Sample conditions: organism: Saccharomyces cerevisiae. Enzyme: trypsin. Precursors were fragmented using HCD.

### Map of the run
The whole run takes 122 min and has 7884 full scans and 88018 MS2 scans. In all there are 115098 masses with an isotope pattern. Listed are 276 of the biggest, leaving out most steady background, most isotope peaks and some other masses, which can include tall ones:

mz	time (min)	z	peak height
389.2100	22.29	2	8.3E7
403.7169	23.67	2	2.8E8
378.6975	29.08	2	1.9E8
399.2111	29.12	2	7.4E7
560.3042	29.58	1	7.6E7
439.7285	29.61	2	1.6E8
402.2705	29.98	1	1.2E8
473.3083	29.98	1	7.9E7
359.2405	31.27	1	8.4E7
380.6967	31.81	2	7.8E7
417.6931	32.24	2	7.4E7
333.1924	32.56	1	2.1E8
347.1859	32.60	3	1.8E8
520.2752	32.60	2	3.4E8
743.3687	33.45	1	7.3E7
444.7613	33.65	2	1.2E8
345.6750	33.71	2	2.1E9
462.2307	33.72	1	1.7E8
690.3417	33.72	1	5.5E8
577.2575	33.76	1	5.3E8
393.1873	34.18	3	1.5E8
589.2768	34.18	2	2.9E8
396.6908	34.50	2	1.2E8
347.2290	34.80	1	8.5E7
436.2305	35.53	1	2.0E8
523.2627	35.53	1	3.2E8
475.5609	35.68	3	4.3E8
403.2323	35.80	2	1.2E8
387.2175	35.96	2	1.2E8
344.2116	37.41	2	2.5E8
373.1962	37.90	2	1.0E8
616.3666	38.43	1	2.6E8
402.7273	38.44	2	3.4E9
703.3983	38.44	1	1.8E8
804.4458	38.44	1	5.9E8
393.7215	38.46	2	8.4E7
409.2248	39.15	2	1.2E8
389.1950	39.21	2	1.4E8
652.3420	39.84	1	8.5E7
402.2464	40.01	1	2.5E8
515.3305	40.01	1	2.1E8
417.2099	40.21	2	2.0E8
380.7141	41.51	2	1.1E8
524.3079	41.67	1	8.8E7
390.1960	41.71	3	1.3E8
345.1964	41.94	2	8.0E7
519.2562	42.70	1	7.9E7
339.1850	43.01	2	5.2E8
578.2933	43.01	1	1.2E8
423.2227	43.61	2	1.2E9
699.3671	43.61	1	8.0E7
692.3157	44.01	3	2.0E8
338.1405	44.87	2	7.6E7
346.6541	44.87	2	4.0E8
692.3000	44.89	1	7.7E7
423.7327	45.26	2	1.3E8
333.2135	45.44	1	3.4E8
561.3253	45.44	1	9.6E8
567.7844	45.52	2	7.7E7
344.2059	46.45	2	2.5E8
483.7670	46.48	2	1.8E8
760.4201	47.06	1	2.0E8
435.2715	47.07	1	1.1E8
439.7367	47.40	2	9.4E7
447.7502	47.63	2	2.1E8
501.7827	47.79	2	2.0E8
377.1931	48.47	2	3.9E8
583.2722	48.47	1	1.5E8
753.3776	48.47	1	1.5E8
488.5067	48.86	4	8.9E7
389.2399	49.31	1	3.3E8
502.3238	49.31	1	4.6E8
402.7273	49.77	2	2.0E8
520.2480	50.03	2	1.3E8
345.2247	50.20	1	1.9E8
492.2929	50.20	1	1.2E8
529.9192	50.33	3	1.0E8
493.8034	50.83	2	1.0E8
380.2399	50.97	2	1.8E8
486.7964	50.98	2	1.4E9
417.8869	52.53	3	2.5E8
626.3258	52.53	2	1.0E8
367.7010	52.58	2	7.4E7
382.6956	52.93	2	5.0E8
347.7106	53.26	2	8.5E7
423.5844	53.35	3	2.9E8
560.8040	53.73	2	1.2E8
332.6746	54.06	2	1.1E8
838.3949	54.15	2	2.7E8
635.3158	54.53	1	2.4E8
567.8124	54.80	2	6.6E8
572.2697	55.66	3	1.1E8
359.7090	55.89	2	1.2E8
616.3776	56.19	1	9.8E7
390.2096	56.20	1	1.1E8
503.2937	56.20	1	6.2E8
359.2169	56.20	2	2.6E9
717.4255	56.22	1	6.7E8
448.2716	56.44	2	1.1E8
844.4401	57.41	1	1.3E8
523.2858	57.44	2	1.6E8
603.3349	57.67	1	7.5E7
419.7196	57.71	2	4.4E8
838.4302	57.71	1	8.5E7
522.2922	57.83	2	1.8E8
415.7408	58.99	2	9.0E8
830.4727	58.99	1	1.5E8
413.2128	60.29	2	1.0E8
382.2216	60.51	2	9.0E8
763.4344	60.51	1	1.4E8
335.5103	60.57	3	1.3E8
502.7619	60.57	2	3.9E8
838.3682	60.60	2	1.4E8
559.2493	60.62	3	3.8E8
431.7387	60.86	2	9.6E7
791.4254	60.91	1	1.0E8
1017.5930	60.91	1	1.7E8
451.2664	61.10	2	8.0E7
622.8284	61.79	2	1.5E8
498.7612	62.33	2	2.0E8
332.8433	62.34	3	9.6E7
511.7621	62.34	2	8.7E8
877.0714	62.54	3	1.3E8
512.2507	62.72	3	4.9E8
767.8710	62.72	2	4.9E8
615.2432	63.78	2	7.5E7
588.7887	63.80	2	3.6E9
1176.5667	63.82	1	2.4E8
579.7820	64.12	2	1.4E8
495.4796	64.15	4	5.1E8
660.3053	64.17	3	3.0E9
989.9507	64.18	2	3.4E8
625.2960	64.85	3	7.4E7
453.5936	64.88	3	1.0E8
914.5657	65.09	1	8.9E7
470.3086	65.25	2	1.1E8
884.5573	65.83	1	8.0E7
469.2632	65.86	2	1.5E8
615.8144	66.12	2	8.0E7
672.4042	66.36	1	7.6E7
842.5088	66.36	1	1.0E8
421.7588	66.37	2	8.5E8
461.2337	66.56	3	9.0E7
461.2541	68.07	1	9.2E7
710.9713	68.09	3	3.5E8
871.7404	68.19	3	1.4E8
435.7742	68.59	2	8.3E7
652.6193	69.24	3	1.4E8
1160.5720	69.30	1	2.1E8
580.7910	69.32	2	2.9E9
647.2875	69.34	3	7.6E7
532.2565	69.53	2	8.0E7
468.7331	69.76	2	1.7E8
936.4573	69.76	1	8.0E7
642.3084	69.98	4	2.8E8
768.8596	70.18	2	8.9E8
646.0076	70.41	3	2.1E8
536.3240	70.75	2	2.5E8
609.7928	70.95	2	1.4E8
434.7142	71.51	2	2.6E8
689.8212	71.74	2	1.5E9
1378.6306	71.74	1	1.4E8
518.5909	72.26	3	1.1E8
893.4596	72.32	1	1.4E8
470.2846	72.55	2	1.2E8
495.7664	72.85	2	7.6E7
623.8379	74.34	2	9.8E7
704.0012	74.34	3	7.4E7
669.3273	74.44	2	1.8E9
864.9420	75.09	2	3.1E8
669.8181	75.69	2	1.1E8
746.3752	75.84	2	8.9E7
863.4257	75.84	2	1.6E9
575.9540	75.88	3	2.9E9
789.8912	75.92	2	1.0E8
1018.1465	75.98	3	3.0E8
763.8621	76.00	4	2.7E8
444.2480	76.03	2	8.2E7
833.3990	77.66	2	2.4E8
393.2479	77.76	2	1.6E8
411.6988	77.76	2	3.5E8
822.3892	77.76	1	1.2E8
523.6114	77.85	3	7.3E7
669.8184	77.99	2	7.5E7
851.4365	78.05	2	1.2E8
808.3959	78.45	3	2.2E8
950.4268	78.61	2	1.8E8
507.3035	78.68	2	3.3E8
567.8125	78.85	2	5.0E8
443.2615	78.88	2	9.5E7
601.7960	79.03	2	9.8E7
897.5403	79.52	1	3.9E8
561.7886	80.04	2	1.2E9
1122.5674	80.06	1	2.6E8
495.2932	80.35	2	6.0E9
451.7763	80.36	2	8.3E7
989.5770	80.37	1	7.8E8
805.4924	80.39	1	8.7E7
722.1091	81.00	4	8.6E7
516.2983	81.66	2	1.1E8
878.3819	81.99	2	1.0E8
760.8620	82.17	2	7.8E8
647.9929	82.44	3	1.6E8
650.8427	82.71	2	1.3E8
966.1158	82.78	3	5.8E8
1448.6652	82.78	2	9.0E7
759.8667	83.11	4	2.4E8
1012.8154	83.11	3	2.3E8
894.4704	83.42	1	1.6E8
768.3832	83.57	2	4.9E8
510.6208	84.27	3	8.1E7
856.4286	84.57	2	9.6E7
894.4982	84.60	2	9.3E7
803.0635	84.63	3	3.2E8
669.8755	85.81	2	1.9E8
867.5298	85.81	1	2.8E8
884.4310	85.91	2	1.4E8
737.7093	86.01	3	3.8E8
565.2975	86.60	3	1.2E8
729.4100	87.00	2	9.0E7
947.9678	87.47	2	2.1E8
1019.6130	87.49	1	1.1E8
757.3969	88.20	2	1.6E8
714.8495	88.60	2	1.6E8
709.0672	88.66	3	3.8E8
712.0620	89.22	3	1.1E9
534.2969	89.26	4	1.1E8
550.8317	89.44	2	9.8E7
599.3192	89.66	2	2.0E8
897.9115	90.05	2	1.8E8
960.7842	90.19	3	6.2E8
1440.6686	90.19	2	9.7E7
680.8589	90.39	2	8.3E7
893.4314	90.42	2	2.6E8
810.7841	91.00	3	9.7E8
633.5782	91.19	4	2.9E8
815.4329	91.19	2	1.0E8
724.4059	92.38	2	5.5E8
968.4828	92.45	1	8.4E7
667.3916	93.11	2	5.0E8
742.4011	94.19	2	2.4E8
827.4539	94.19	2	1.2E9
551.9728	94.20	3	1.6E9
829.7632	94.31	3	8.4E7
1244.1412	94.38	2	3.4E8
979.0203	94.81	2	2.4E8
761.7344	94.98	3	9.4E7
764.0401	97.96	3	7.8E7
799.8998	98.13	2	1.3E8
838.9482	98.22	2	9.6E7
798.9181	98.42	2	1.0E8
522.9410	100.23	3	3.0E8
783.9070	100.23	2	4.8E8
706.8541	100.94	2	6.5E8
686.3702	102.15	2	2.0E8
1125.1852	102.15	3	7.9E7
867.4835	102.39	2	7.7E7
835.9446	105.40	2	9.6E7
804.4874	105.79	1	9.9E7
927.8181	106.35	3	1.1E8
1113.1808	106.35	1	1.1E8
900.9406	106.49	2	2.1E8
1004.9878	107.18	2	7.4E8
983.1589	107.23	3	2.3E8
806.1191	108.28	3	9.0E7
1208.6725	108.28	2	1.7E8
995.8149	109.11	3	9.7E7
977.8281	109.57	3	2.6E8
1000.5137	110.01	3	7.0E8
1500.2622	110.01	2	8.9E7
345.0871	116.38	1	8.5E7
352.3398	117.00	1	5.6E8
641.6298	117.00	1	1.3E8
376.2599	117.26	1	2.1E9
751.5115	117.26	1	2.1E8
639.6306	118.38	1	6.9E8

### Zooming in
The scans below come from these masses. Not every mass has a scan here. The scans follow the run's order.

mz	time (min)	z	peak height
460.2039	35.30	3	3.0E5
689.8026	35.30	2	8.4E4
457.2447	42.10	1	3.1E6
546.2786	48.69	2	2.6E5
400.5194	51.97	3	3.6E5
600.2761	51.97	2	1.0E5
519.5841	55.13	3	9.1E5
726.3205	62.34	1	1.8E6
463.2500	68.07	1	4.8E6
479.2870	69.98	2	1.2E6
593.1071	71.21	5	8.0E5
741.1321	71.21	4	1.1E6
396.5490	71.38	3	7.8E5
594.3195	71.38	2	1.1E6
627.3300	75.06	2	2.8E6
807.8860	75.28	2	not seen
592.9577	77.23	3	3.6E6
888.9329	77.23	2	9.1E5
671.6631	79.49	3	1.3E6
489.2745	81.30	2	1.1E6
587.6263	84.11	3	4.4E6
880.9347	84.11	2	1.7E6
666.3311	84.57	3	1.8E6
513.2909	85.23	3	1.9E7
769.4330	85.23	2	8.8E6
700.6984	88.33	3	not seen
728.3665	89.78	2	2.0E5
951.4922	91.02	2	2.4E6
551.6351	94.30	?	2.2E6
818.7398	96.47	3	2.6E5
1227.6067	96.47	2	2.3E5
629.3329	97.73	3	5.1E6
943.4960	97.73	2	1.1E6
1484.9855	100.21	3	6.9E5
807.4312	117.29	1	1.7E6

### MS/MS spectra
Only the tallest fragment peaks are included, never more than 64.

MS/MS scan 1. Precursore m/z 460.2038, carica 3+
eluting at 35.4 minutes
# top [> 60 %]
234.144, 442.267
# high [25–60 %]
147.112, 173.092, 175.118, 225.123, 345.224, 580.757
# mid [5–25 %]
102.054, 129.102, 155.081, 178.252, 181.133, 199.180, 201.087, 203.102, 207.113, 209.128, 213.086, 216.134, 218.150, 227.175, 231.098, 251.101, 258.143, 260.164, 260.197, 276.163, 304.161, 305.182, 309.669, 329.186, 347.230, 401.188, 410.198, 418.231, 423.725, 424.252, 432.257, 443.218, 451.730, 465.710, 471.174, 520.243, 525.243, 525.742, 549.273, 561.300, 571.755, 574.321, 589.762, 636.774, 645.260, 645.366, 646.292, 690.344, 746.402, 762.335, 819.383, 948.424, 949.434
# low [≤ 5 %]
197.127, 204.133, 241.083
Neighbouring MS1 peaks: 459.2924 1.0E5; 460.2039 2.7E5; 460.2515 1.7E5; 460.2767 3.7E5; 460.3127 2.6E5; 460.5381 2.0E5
Ion assignments:
175.118,y_1 +R
304.161,y_2 +E
432.257,y_3 +K
561.300,y_4 +E
690.344,y_5 +E
819.383,y_6 +E
410.198,y_6++
948.424,y_7 +E
525.243,y_8++ +T
589.762,y_9++ +E
201.087,b_2 +AE
401.188,y_6-H2O++
465.710,y_7-H2O++
580.757,y_9-H2O++
173.092,a_2
102.054,immonium E
525.742,y_8++ 13C
Candidate: AEETEEEEKER
Estimated confidence: 99%

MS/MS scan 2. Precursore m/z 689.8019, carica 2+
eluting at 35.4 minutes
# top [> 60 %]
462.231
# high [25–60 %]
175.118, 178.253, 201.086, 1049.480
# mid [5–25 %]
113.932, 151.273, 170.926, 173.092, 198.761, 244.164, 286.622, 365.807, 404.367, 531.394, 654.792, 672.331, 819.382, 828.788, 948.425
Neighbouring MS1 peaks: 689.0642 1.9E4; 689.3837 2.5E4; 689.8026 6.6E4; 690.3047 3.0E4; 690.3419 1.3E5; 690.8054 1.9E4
Same neutral mass as scan 1, in a different charge state and at about the same time. Recurring here: scan 1's b_2, y_1, y_6 and y_7.
Ion assignments:
175.118,y_1 +R
819.382,y_6
948.425,y_7 +E
1049.480,y_8 +T
201.086,b_2 +AE
672.331,y_5-H2O
173.092,a_2
Candidate: AEETEEEEKER
Estimated confidence: 99%

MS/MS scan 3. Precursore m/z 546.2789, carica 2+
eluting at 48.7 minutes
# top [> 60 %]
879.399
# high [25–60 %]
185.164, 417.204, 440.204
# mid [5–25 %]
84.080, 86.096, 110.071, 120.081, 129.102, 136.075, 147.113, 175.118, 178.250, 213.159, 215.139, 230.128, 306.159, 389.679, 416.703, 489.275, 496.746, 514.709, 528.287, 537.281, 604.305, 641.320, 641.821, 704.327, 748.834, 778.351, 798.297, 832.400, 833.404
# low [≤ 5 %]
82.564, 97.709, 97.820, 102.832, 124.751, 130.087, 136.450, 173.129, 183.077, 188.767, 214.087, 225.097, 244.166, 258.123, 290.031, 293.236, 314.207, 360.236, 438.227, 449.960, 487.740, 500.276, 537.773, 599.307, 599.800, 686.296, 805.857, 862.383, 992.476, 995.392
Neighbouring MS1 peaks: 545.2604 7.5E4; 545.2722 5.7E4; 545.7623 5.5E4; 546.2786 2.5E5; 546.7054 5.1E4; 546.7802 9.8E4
Ion assignments:
175.118,y_1 +R
360.236,y_3 +GK
489.275,y_4 +E
604.305,y_5 +D
778.351,y_6 +C[+71.0371]
389.679,y_6++
879.399,y_7 +T
440.204,y_7++
992.476,y_8 +I
496.746,y_8++
213.159,b_2 +VI
314.207,b_3 +T
862.383,y_7-NH3
487.740,y_8-H2O++
185.164,a_2
537.773,prec-NH3++
215.139,internal IT
84.080,immonium K-NH3
86.096,immonium L/I
Candidate: VITC[+71.0371]DEGKR
Estimated confidence: 90%

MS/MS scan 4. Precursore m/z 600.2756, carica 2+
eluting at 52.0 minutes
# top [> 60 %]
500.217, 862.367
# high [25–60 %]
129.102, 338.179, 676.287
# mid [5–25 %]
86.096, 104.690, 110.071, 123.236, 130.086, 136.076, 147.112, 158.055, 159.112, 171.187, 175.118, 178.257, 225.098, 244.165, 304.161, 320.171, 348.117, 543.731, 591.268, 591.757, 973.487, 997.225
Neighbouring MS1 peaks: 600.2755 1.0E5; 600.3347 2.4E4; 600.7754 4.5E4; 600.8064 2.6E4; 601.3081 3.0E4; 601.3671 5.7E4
Ion assignments:
175.118,y_1 +R
304.161,y_2 +E
676.287,y_5 +NEE
862.367,y_6 +W
500.217,y_7++ +H
543.731,y_8++ +S
338.179,b_3 +LSH
320.171,b_3-H2O
591.268,prec-H2O++
591.757,prec-NH3++
225.098,internal SH
86.096,immonium L/I
110.071,immonium H
Candidate: LSHWNEEER
Estimated confidence: 99%

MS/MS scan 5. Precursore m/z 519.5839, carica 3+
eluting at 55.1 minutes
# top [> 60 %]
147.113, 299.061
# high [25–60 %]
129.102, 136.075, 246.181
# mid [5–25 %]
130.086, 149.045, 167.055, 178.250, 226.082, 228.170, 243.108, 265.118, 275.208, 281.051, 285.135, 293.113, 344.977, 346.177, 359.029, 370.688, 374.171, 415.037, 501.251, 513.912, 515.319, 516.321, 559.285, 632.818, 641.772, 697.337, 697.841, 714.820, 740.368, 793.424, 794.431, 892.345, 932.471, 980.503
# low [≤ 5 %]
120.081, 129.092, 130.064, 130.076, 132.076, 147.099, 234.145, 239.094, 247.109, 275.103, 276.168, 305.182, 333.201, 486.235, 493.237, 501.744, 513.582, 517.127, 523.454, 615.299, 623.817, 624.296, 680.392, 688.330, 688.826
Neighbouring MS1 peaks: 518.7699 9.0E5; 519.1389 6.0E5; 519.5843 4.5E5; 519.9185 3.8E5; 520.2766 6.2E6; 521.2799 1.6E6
Ion assignments:
147.113,y_1 +K
275.208,y_2 +K
333.201,y_5++ +FKD
980.503,y_8 +GEE
559.285,y_9++ +H
632.818,y_10++ +F
697.337,y_11++ +E
293.113,b_2 +YE
892.345,b_7
641.772,b_10++ +FKD
129.102,y_1-H2O
130.086,y_1-NH3
623.817,y_10-H2O++
688.330,y_11-H2O++
688.826,y_11-NH3++
275.103,b_2-H2O
265.118,a_2
513.582,prec-H2O+++
513.912,prec-NH3+++
276.168,internal FK
285.135,internal FH
120.081,immonium F
136.075,immonium Y
697.841,y_11++ 13C
Candidate: YEFHGEEFKDKK
Estimated confidence: 99%

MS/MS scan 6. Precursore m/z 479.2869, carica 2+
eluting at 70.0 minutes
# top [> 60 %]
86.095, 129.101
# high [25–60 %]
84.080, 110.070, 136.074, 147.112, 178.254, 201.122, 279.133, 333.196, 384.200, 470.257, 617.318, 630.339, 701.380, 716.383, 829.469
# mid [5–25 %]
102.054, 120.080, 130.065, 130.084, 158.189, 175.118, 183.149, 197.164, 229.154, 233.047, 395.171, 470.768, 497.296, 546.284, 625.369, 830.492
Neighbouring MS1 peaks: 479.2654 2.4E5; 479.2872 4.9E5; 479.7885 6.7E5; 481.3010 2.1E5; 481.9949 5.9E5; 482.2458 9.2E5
Ion assignments:
147.112,y_1 +K
333.196,y_2 +W
470.257,y_3 +H
617.318,y_4 +F
716.383,y_5 +V
829.469,y_6 +L
129.101,y_1-H2O
130.084,y_1-NH3
470.768,prec-NH3++
384.200,internal VFH
84.080,immonium K-NH3
86.095,immonium L/I
110.070,immonium H
120.080,immonium F
Candidate: KLVFHWK
Estimated confidence: 99%

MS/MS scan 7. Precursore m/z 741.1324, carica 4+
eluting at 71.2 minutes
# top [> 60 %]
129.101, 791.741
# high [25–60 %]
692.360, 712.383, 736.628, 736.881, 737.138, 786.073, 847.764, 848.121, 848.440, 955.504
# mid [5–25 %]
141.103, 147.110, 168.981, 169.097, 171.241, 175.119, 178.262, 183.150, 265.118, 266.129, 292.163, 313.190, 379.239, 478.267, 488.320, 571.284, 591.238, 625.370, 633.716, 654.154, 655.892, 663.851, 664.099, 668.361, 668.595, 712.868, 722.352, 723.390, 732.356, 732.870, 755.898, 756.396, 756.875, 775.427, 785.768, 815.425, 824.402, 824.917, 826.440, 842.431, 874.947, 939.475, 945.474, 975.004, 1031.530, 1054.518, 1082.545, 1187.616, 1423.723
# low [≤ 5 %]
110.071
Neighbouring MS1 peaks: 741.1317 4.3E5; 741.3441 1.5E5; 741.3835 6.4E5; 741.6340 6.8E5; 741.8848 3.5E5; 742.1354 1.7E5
Ion assignments:
175.119,y_1 +R
488.320,y_4 +TIV
625.370,y_5 +H
313.190,y_5++
826.440,y_7 +NS
955.504,y_8 +E
663.851,y_12++
1423.723,y_13 +P
755.898,y_14++ +S
824.402,y_15++ +H
874.947,y_16++ +T
939.475,y_17++ +E
1031.530,y_19++ +LA
791.741,y_22+++ +PLT
815.425,y_23+++ +A
847.764,y_24+++ +P
571.284,b_5-H2O
945.474,b_18-H2O++
265.118,a_2
736.628,prec-H2O++++
736.881,prec-NH3++++
110.071,immonium H
737.138,prec-NH3++++ 13C
756.396,y_14++ 13C
Candidate: EYKPAPLTLAETHSPNASVENSHTIVR
Estimated confidence: 99%

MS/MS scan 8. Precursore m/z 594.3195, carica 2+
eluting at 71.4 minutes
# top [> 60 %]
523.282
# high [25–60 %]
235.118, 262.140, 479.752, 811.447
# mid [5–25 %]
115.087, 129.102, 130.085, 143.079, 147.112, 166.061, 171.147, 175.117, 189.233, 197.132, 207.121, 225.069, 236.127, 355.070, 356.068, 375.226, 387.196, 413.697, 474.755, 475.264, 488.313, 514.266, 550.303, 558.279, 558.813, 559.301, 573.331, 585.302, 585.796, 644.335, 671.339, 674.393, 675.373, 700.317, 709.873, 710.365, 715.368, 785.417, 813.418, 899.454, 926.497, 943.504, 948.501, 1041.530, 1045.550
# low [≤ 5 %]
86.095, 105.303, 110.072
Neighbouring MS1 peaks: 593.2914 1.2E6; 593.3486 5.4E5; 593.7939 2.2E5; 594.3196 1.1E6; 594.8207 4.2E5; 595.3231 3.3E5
Ion assignments:
147.112,y_1 +K
262.140,y_2 +D
375.226,y_3 +L
488.313,y_4 +L
674.393,y_5 +W
811.447,y_6 +H
948.501,y_7 +H
474.755,y_7++
1045.550,y_8 +P
523.282,y_8++
143.079,b_2 +AA
813.418,b_7
926.497,b_8 +L
1041.530,b_9 +D
129.102,y_1-H2O
130.085,y_1-NH3
115.087,a_2
785.417,a_7
585.796,prec-NH3++
235.118,internal PH
671.339,internal PHHWL
86.095,immonium L/I
110.072,immonium H
Candidate: AAPHHWLLDK
Estimated confidence: 99%

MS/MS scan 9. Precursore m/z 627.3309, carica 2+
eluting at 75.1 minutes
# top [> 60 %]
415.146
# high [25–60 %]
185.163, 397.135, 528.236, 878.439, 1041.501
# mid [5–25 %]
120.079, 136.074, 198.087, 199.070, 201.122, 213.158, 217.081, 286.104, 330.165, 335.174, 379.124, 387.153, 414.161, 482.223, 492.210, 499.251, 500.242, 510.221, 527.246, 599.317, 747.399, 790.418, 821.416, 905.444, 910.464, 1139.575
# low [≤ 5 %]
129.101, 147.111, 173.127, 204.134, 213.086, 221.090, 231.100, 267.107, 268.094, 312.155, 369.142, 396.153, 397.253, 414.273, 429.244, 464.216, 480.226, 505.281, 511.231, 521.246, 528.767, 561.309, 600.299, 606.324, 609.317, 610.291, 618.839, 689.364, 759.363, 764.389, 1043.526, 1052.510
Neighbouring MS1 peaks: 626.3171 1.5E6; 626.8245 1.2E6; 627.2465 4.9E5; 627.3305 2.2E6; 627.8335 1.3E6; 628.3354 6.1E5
Ion assignments:
147.111,y_1 +K
204.134,y_2 +G
335.174,y_3 +M
505.281,y_5 +GL
606.324,y_6 +T
764.389,y_8 +GT
821.416,y_9 +G
878.439,y_10 +G
1041.501,y_11 +Y
521.246,y_11++
213.158,b_2 +LV
129.101,y_1-H2O
689.364,y_7-H2O
185.163,a_2
136.074,immonium Y
Candidate: LVYGGGTTGLMGK
Estimated confidence: 99%

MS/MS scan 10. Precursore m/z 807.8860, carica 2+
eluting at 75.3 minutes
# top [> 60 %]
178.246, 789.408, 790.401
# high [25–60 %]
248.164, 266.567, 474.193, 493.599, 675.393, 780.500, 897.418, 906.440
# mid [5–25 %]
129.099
Ion assignments:
248.164,y_2 +TK
906.440,y_8
Candidate: C[+71.0371]IPHEGFGEPDLTK selected as M+1
Estimated confidence: 30%

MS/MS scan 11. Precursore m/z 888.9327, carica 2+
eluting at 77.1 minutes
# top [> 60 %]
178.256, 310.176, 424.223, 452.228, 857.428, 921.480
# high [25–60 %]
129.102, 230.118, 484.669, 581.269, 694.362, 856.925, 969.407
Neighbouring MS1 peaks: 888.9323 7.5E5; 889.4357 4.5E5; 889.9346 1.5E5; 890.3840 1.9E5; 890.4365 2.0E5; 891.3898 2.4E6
Ion assignments:
310.176,y_2 +YK
424.223,y_3 +N
452.228,b_5
581.269,b_6 +E
694.362,b_7 +L
921.480,b_9 +NL
129.102,y_1-H2O
Candidate: GLSGHELNLGM(+15.99)DINYK
Estimated confidence: 90%

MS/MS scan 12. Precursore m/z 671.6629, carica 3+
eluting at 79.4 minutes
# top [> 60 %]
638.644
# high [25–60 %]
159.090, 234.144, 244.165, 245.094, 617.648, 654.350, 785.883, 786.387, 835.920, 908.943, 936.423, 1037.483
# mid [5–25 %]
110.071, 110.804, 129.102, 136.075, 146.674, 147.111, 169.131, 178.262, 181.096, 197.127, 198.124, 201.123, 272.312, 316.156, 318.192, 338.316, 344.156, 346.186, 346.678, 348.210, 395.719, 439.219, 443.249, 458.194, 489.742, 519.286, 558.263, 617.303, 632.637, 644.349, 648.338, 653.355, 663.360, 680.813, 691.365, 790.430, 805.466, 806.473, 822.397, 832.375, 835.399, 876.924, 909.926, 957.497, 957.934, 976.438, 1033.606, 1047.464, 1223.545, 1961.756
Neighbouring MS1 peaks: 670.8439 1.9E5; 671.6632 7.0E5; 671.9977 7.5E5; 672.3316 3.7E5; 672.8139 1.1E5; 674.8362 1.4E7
Ion assignments:
147.111,y_1 +K
234.144,y_2 +S
519.286,y_5 +GID
822.397,y_8 +SSE
936.423,y_9 +N
1037.483,y_10 +T
1223.545,y_11 +W
680.813,y_12++ +H
785.883,y_14++ +PI
835.399,y_15++ +V
908.943,y_16++ +M(+15.99)
638.644,y_17+++ +P
197.127,b_2 +VP
790.430,b_7
395.719,b_7++
129.102,y_1-H2O
316.156,y_6-NH3++
169.131,a_2
691.365,internal PM(+15.99)VPIH
110.071,immonium H
159.090,immonium W
786.387,y_14++ 13C
Candidate: VPM(+15.99)VPIHWTNSSEGIDSK
Estimated confidence: 99%

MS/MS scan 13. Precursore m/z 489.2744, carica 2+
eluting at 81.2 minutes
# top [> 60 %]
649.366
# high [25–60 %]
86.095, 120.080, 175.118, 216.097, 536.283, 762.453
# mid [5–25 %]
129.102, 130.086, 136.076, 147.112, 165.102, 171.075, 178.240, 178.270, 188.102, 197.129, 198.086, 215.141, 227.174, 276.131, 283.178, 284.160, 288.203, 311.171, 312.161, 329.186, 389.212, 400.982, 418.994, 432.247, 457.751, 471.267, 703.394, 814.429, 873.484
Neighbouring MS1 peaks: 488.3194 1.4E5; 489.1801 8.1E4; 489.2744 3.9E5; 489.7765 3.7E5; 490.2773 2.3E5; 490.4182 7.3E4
Ion assignments:
175.118,y_1 +R
389.212,y_3 +VD
536.283,y_4 +F
649.366,y_5 +L
762.453,y_6 +I
432.247,y_7++ +T
216.097,b_2 +NT
329.186,b_3 +I
198.086,b_2-H2O
311.171,b_3-H2O
312.161,b_3-NH3
188.102,a_2
227.174,internal IL
86.095,immonium L/I
120.080,immonium F
Candidate: NTILFVDR
Estimated confidence: 99%

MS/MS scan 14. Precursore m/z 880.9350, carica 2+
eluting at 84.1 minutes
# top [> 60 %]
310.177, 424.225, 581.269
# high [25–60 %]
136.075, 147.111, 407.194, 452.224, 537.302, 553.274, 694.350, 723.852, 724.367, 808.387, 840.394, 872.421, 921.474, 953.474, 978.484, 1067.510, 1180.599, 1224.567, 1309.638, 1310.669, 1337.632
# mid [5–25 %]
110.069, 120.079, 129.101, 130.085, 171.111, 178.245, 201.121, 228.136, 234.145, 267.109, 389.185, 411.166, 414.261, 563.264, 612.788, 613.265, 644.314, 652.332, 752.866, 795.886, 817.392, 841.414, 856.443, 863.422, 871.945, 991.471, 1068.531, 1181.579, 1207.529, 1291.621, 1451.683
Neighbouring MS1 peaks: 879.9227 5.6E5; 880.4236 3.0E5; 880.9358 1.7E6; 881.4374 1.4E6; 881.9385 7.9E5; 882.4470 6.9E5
Relative to scan 11, this peptide measures about 16.00 Da lighter. Shared peaks include scan 11's b_5, b_6, b_7, b_9, y_2 and y_3.
Ion assignments:
147.111,y_1 +K
310.177,y_2 +Y
424.225,y_3 +N
537.302,y_4 +I
652.332,y_5 +D
840.394,y_7 +GM
953.474,y_8 +L
1067.510,y_9 +N
1180.599,y_10 +L
1309.638,y_11 +E
723.852,y_12++ +H
795.886,y_14++ +SG
171.111,b_2 +GL
452.224,b_5 +SGH
581.269,b_6 +E
694.350,b_7 +L
808.387,b_8 +N
921.474,b_9 +L
978.484,b_10 +G
1224.567,b_12 +MD
612.788,b_12++
1337.632,b_13 +I
1451.683,b_14 +N
129.101,y_1-H2O
130.085,y_1-NH3
407.194,y_3-NH3
1291.621,y_11-H2O
563.264,b_6-H2O
1207.529,b_12-NH3
553.274,a_6
871.945,prec-H2O++
872.421,prec-NH3++
201.121,internal LS
267.109,internal HE
110.069,immonium H
136.075,immonium Y
Candidate: GLSGHELNLGMDINYK
Estimated confidence: 99%

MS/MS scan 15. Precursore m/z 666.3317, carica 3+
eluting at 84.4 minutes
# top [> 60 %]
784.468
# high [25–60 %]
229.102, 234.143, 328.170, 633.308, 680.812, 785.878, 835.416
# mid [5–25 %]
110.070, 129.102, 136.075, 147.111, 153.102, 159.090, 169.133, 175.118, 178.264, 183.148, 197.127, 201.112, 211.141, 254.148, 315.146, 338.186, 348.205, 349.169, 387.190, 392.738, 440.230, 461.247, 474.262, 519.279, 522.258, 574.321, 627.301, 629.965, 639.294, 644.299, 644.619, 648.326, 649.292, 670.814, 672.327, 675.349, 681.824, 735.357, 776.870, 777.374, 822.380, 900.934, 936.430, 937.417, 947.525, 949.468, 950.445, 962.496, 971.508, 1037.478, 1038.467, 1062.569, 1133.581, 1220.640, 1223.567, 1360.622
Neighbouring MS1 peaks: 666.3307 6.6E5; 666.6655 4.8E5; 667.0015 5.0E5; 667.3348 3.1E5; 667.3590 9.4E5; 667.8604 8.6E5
Compared with scan 12, this peptide measures about 15.99 Da lighter. Recurring here: scan 12's y_5, y_8, y_9, y_10, y_11, y_12++, y_14++ and y_15++. Moved by the same mass, divided by the ion's charge: that scan's y_16++ to 900.934, y_17+++ to 633.308.
Ion assignments:
147.111,y_1 +K
234.143,y_2 +S
349.169,y_3 +D
519.279,y_5 +GI
648.326,y_6 +E
735.357,y_7 +S
822.380,y_8 +S
936.430,y_9 +N
1037.478,y_10 +T
1223.567,y_11 +W
1360.622,y_12 +H
680.812,y_12++
785.878,y_14++ +PI
835.416,y_15++ +V
900.934,y_16++ +M
949.468,y_17++ +P
633.308,y_17+++
197.127,b_2 +VP
328.170,b_3 +M
675.349,b_12++
129.102,y_1-H2O
776.870,y_14-H2O++
777.374,y_14-NH3++
169.133,a_2
229.102,internal PM
348.205,internal PIH
387.190,internal SEGI
110.070,immonium H
159.090,immonium W
Candidate: VPMVPIHWTNSSEGIDSK
Estimated confidence: 99%

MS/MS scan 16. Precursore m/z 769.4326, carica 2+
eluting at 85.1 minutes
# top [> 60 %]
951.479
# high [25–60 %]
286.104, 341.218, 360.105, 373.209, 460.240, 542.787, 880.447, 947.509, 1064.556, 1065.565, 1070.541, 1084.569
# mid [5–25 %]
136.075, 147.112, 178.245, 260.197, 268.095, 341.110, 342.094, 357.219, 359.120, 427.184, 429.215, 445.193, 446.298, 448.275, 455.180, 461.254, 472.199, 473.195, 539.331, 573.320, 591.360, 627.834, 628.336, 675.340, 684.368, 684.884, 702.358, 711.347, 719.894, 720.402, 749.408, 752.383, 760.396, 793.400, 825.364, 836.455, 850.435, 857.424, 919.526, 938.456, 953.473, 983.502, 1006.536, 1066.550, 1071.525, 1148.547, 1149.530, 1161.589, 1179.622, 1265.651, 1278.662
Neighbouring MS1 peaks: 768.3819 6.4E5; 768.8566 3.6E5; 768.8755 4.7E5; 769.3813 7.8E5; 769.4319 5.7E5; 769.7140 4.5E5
Ion assignments:
147.112,y_1 +K
260.197,y_2 +L
446.298,y_4 +SV
947.509,y_9
1084.569,y_10 +H
542.787,y_10++
627.834,y_12++ +GI
684.368,y_13++ +L
719.894,y_14++ +A
341.218,b_4
591.360,b_6 +IH
850.435,b_9 +GSD
1179.622,b_12 +IES
1278.662,b_13 +V
1066.550,y_10-H2O
1161.589,b_12-H2O
445.193,internal SDIE
720.402,y_14++ 13C
Candidate: VALGIHGSDIESVLK
Estimated confidence: 99%

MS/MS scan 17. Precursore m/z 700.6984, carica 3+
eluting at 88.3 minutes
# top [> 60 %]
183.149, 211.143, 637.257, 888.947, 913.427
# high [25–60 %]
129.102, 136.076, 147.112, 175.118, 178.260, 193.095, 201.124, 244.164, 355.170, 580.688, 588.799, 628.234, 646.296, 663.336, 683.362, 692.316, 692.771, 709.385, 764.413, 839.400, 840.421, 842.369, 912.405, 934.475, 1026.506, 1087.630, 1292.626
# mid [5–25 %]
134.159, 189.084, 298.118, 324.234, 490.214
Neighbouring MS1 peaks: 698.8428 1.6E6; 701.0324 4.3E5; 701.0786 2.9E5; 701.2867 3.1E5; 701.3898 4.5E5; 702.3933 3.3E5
Ion assignments:
147.112,y_1 +K
709.385,y_6
588.799,y_10++
646.296,y_11++ +N[+0.9840]
839.400,y_15++
888.947,y_16++ +V
211.143,b_2 +IP
324.234,b_3 +I
1292.626,b_12
129.102,y_1-H2O
183.149,a_2
Candidate: IPIVGVETN[+0.9840]GC[+71.0371]HVFNTSLK
Estimated confidence: 85%

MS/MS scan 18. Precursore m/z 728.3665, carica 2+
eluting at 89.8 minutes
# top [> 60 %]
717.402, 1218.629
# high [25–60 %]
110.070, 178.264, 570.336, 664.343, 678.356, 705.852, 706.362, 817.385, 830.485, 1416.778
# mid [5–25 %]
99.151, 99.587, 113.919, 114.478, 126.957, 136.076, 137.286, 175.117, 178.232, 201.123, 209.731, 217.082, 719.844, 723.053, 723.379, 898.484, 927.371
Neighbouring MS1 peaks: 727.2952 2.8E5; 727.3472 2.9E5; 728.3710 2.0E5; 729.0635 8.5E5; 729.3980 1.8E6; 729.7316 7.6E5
Ion assignments: none
Candidate: unidentified

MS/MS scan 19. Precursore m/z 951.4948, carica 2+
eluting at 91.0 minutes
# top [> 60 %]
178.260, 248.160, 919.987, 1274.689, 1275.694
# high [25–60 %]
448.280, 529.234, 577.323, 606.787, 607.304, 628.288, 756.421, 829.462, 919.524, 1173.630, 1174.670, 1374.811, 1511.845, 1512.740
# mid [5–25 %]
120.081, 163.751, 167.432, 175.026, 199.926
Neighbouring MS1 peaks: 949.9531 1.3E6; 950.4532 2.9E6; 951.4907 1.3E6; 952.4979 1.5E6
Ion assignments:
248.160,y_2 +TK
448.280,y_4 +SI
577.323,y_5 +E
1173.630,y_11
1274.689,y_12 +T
628.288,b_5
606.787,b_11++
120.081,immonium F
1275.694,y_12 13C
Candidate: FPM(+15.99)HVTAVQNAIESITK
Estimated confidence: 75%
Other candidates: FPM(+15.99)HVTAARNAIESITK (10%)
Another sequence also explains some of the peaks.

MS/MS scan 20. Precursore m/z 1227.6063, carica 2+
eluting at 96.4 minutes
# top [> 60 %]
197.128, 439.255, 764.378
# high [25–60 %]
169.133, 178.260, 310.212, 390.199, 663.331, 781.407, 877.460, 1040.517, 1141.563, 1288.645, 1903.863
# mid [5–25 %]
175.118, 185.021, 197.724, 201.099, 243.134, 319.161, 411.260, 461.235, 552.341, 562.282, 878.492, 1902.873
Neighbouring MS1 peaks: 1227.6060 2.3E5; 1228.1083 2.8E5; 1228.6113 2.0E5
Ion assignments:
319.161,y_3 +GDK
390.199,y_4 +A
461.235,y_5 +A
562.282,y_6 +T
663.331,y_7 +T
764.378,y_8 +T
877.460,y_9 +L
1040.517,y_10 +Y
1141.563,y_11 +T
1288.645,y_12 +F
1902.873,y_17
197.128,b_2 +PV
310.212,b_3 +I
439.255,b_4 +E
552.341,b_5 +I
781.407,b_7 +ND
169.133,a_2
411.260,a_4
243.134,internal IE
1903.863,y_17 13C
Candidate: PVIEINDQEQFTYLTTTAAGDK
Estimated confidence: 99%

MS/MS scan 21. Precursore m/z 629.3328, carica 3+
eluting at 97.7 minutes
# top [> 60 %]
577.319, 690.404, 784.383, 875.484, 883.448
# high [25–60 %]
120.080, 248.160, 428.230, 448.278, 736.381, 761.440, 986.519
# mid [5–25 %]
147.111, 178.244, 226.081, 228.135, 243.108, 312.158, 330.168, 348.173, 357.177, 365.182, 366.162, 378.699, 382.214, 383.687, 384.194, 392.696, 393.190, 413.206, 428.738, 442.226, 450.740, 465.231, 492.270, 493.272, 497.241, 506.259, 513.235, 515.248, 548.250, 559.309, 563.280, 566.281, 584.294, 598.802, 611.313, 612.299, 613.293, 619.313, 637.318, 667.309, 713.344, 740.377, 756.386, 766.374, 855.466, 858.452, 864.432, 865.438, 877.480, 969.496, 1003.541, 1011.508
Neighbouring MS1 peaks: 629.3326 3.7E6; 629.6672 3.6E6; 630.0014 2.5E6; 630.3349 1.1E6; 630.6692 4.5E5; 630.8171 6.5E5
Ion assignments:
147.111,y_1 +K
248.160,y_2 +T
448.278,y_4 +SI
577.319,y_5 +E
690.404,y_6 +I
761.440,y_7 +A
875.484,y_8 +N
1003.541,y_9 +Q
513.235,b_4
612.299,b_5 +V
713.344,b_6 +T
357.177,b_6++
784.383,b_7 +A
392.696,b_7++
883.448,b_8 +V
442.226,b_8++
1011.508,b_9 +Q
506.259,b_9++
563.280,b_10++ +N
598.802,b_11++ +A
559.309,y_5-H2O
858.452,y_8-NH3
986.519,y_9-NH3
493.272,y_9-H2O++
766.374,b_7-H2O
383.687,b_7-H2O++
865.438,b_8-H2O
348.173,a_3
756.386,a_7
228.135,internal VQ
243.108,internal QN
312.158,internal IES-H2O
330.168,internal IES
366.162,internal PMH
465.231,internal PMHV
637.318,internal PMHVTA
120.080,immonium F
Candidate: FPMHVTAVQNAIESITK
Estimated confidence: 99%

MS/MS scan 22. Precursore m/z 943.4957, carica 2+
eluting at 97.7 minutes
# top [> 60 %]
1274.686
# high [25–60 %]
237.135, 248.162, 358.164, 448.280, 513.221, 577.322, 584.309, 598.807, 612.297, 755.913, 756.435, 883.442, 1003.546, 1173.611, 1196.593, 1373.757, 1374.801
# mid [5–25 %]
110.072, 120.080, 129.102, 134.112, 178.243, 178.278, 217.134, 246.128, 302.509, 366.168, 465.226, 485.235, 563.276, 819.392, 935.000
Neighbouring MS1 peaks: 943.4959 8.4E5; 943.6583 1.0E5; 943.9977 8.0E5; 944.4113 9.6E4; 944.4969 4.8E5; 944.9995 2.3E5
Same neutral mass as scan 21, in a different charge state and at about the same time. The peaks in common include that scan's b_5, b_8, b_10++, b_11++, y_2, y_4, y_5 and y_9.
Ion assignments:
248.162,y_2 +TK
448.280,y_4 +SI
577.322,y_5 +E
1003.546,y_9
1274.686,y_12 +TAV
1373.757,y_13 +V
755.913,y_14++ +H
513.221,b_4
612.297,b_5 +V
883.442,b_8 +TAV
563.276,b_10++ +QN
1196.593,b_11 +A
598.807,b_11++
129.102,y_1-H2O
358.164,b_3-H2O
217.134,a_2
485.235,a_4
935.000,prec-NH3++
237.135,internal HV
465.226,internal PMHV
110.072,immonium H
120.080,immonium F
Candidate: FPMHVTAVQNAIESITK
Estimated confidence: 99%

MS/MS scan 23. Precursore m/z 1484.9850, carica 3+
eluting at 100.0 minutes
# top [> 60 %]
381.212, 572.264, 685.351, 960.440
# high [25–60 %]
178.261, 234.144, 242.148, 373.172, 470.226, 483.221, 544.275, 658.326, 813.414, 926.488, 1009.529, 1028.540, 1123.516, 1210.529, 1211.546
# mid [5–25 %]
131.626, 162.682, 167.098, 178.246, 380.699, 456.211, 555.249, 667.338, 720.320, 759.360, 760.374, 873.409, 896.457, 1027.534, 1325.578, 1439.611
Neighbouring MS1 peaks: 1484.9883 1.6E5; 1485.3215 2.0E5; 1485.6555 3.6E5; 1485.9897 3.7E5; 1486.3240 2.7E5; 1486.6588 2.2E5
Ion assignments:
234.144,y_2 +SK
381.212,y_3 +F
544.275,y_4 +Y
658.326,y_5 +N
759.360,y_6 +T
873.409,y_7 +N
960.440,y_8 +S
1123.516,y_9 +Y
1210.529,y_10 +S
1325.578,y_11 +D
1439.611,y_12 +N
720.320,y_12++
373.172,b_4
572.264,b_6 +QA
685.351,b_7 +I
813.414,b_8 +Q
926.488,b_9 +L
1027.534,b_10 +T
483.221,b_5-H2O
555.249,b_6-NH3
667.338,b_7-H2O
1009.529,b_10-H2O
242.148,internal LQ
470.226,internal PISGD
Candidate: GSDLQAIQLTPISGDYSTYVM(+15.99)ADNNNNDNDSYSNTNYFSK
Estimated confidence: 90%

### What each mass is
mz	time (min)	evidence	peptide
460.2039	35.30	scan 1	AEETEEEEKER
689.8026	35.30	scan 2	AEETEEEEKER
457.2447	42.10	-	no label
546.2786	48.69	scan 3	VITC[+71.0371]DEGKR
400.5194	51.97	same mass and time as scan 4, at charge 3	LSHWNEEER
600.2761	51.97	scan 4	LSHWNEEER
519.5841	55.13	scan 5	YEFHGEEFKDKK
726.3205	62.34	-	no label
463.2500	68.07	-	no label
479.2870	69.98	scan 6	KLVFHWK
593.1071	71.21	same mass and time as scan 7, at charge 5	EYKPAPLTLAETHSPNASVENSHTIVR
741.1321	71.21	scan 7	EYKPAPLTLAETHSPNASVENSHTIVR
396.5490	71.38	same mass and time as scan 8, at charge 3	AAPHHWLLDK
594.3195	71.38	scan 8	AAPHHWLLDK
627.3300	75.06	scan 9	LVYGGGTTGLMGK
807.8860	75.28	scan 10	C[+71.0371]IPHEGFGEPDLTK selected as M+1 (only a guess)
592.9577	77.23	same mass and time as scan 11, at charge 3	GLSGHELNLGM(+15.99)DINYK
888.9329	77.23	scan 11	GLSGHELNLGM(+15.99)DINYK
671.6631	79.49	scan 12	VPM(+15.99)VPIHWTNSSEGIDSK
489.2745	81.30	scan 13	NTILFVDR
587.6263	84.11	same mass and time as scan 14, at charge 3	GLSGHELNLGMDINYK
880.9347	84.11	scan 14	GLSGHELNLGMDINYK
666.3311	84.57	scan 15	VPMVPIHWTNSSEGIDSK
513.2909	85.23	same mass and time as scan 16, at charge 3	VALGIHGSDIESVLK
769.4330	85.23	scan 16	VALGIHGSDIESVLK
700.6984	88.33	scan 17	IPIVGVETN[+0.9840]GC[+71.0371]HVFNTSLK
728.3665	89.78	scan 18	no label
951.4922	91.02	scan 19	FPM(+15.99)HVTAVQNAIESITK (uncertain)
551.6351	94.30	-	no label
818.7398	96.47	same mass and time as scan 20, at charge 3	PVIEINDQEQFTYLTTTAAGDK
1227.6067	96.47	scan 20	PVIEINDQEQFTYLTTTAAGDK
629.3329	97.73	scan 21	FPMHVTAVQNAIESITK
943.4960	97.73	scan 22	FPMHVTAVQNAIESITK
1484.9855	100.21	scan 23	GSDLQAIQLTPISGDYSTYVM(+15.99)ADNNNNDNDSYSNTNYFSK
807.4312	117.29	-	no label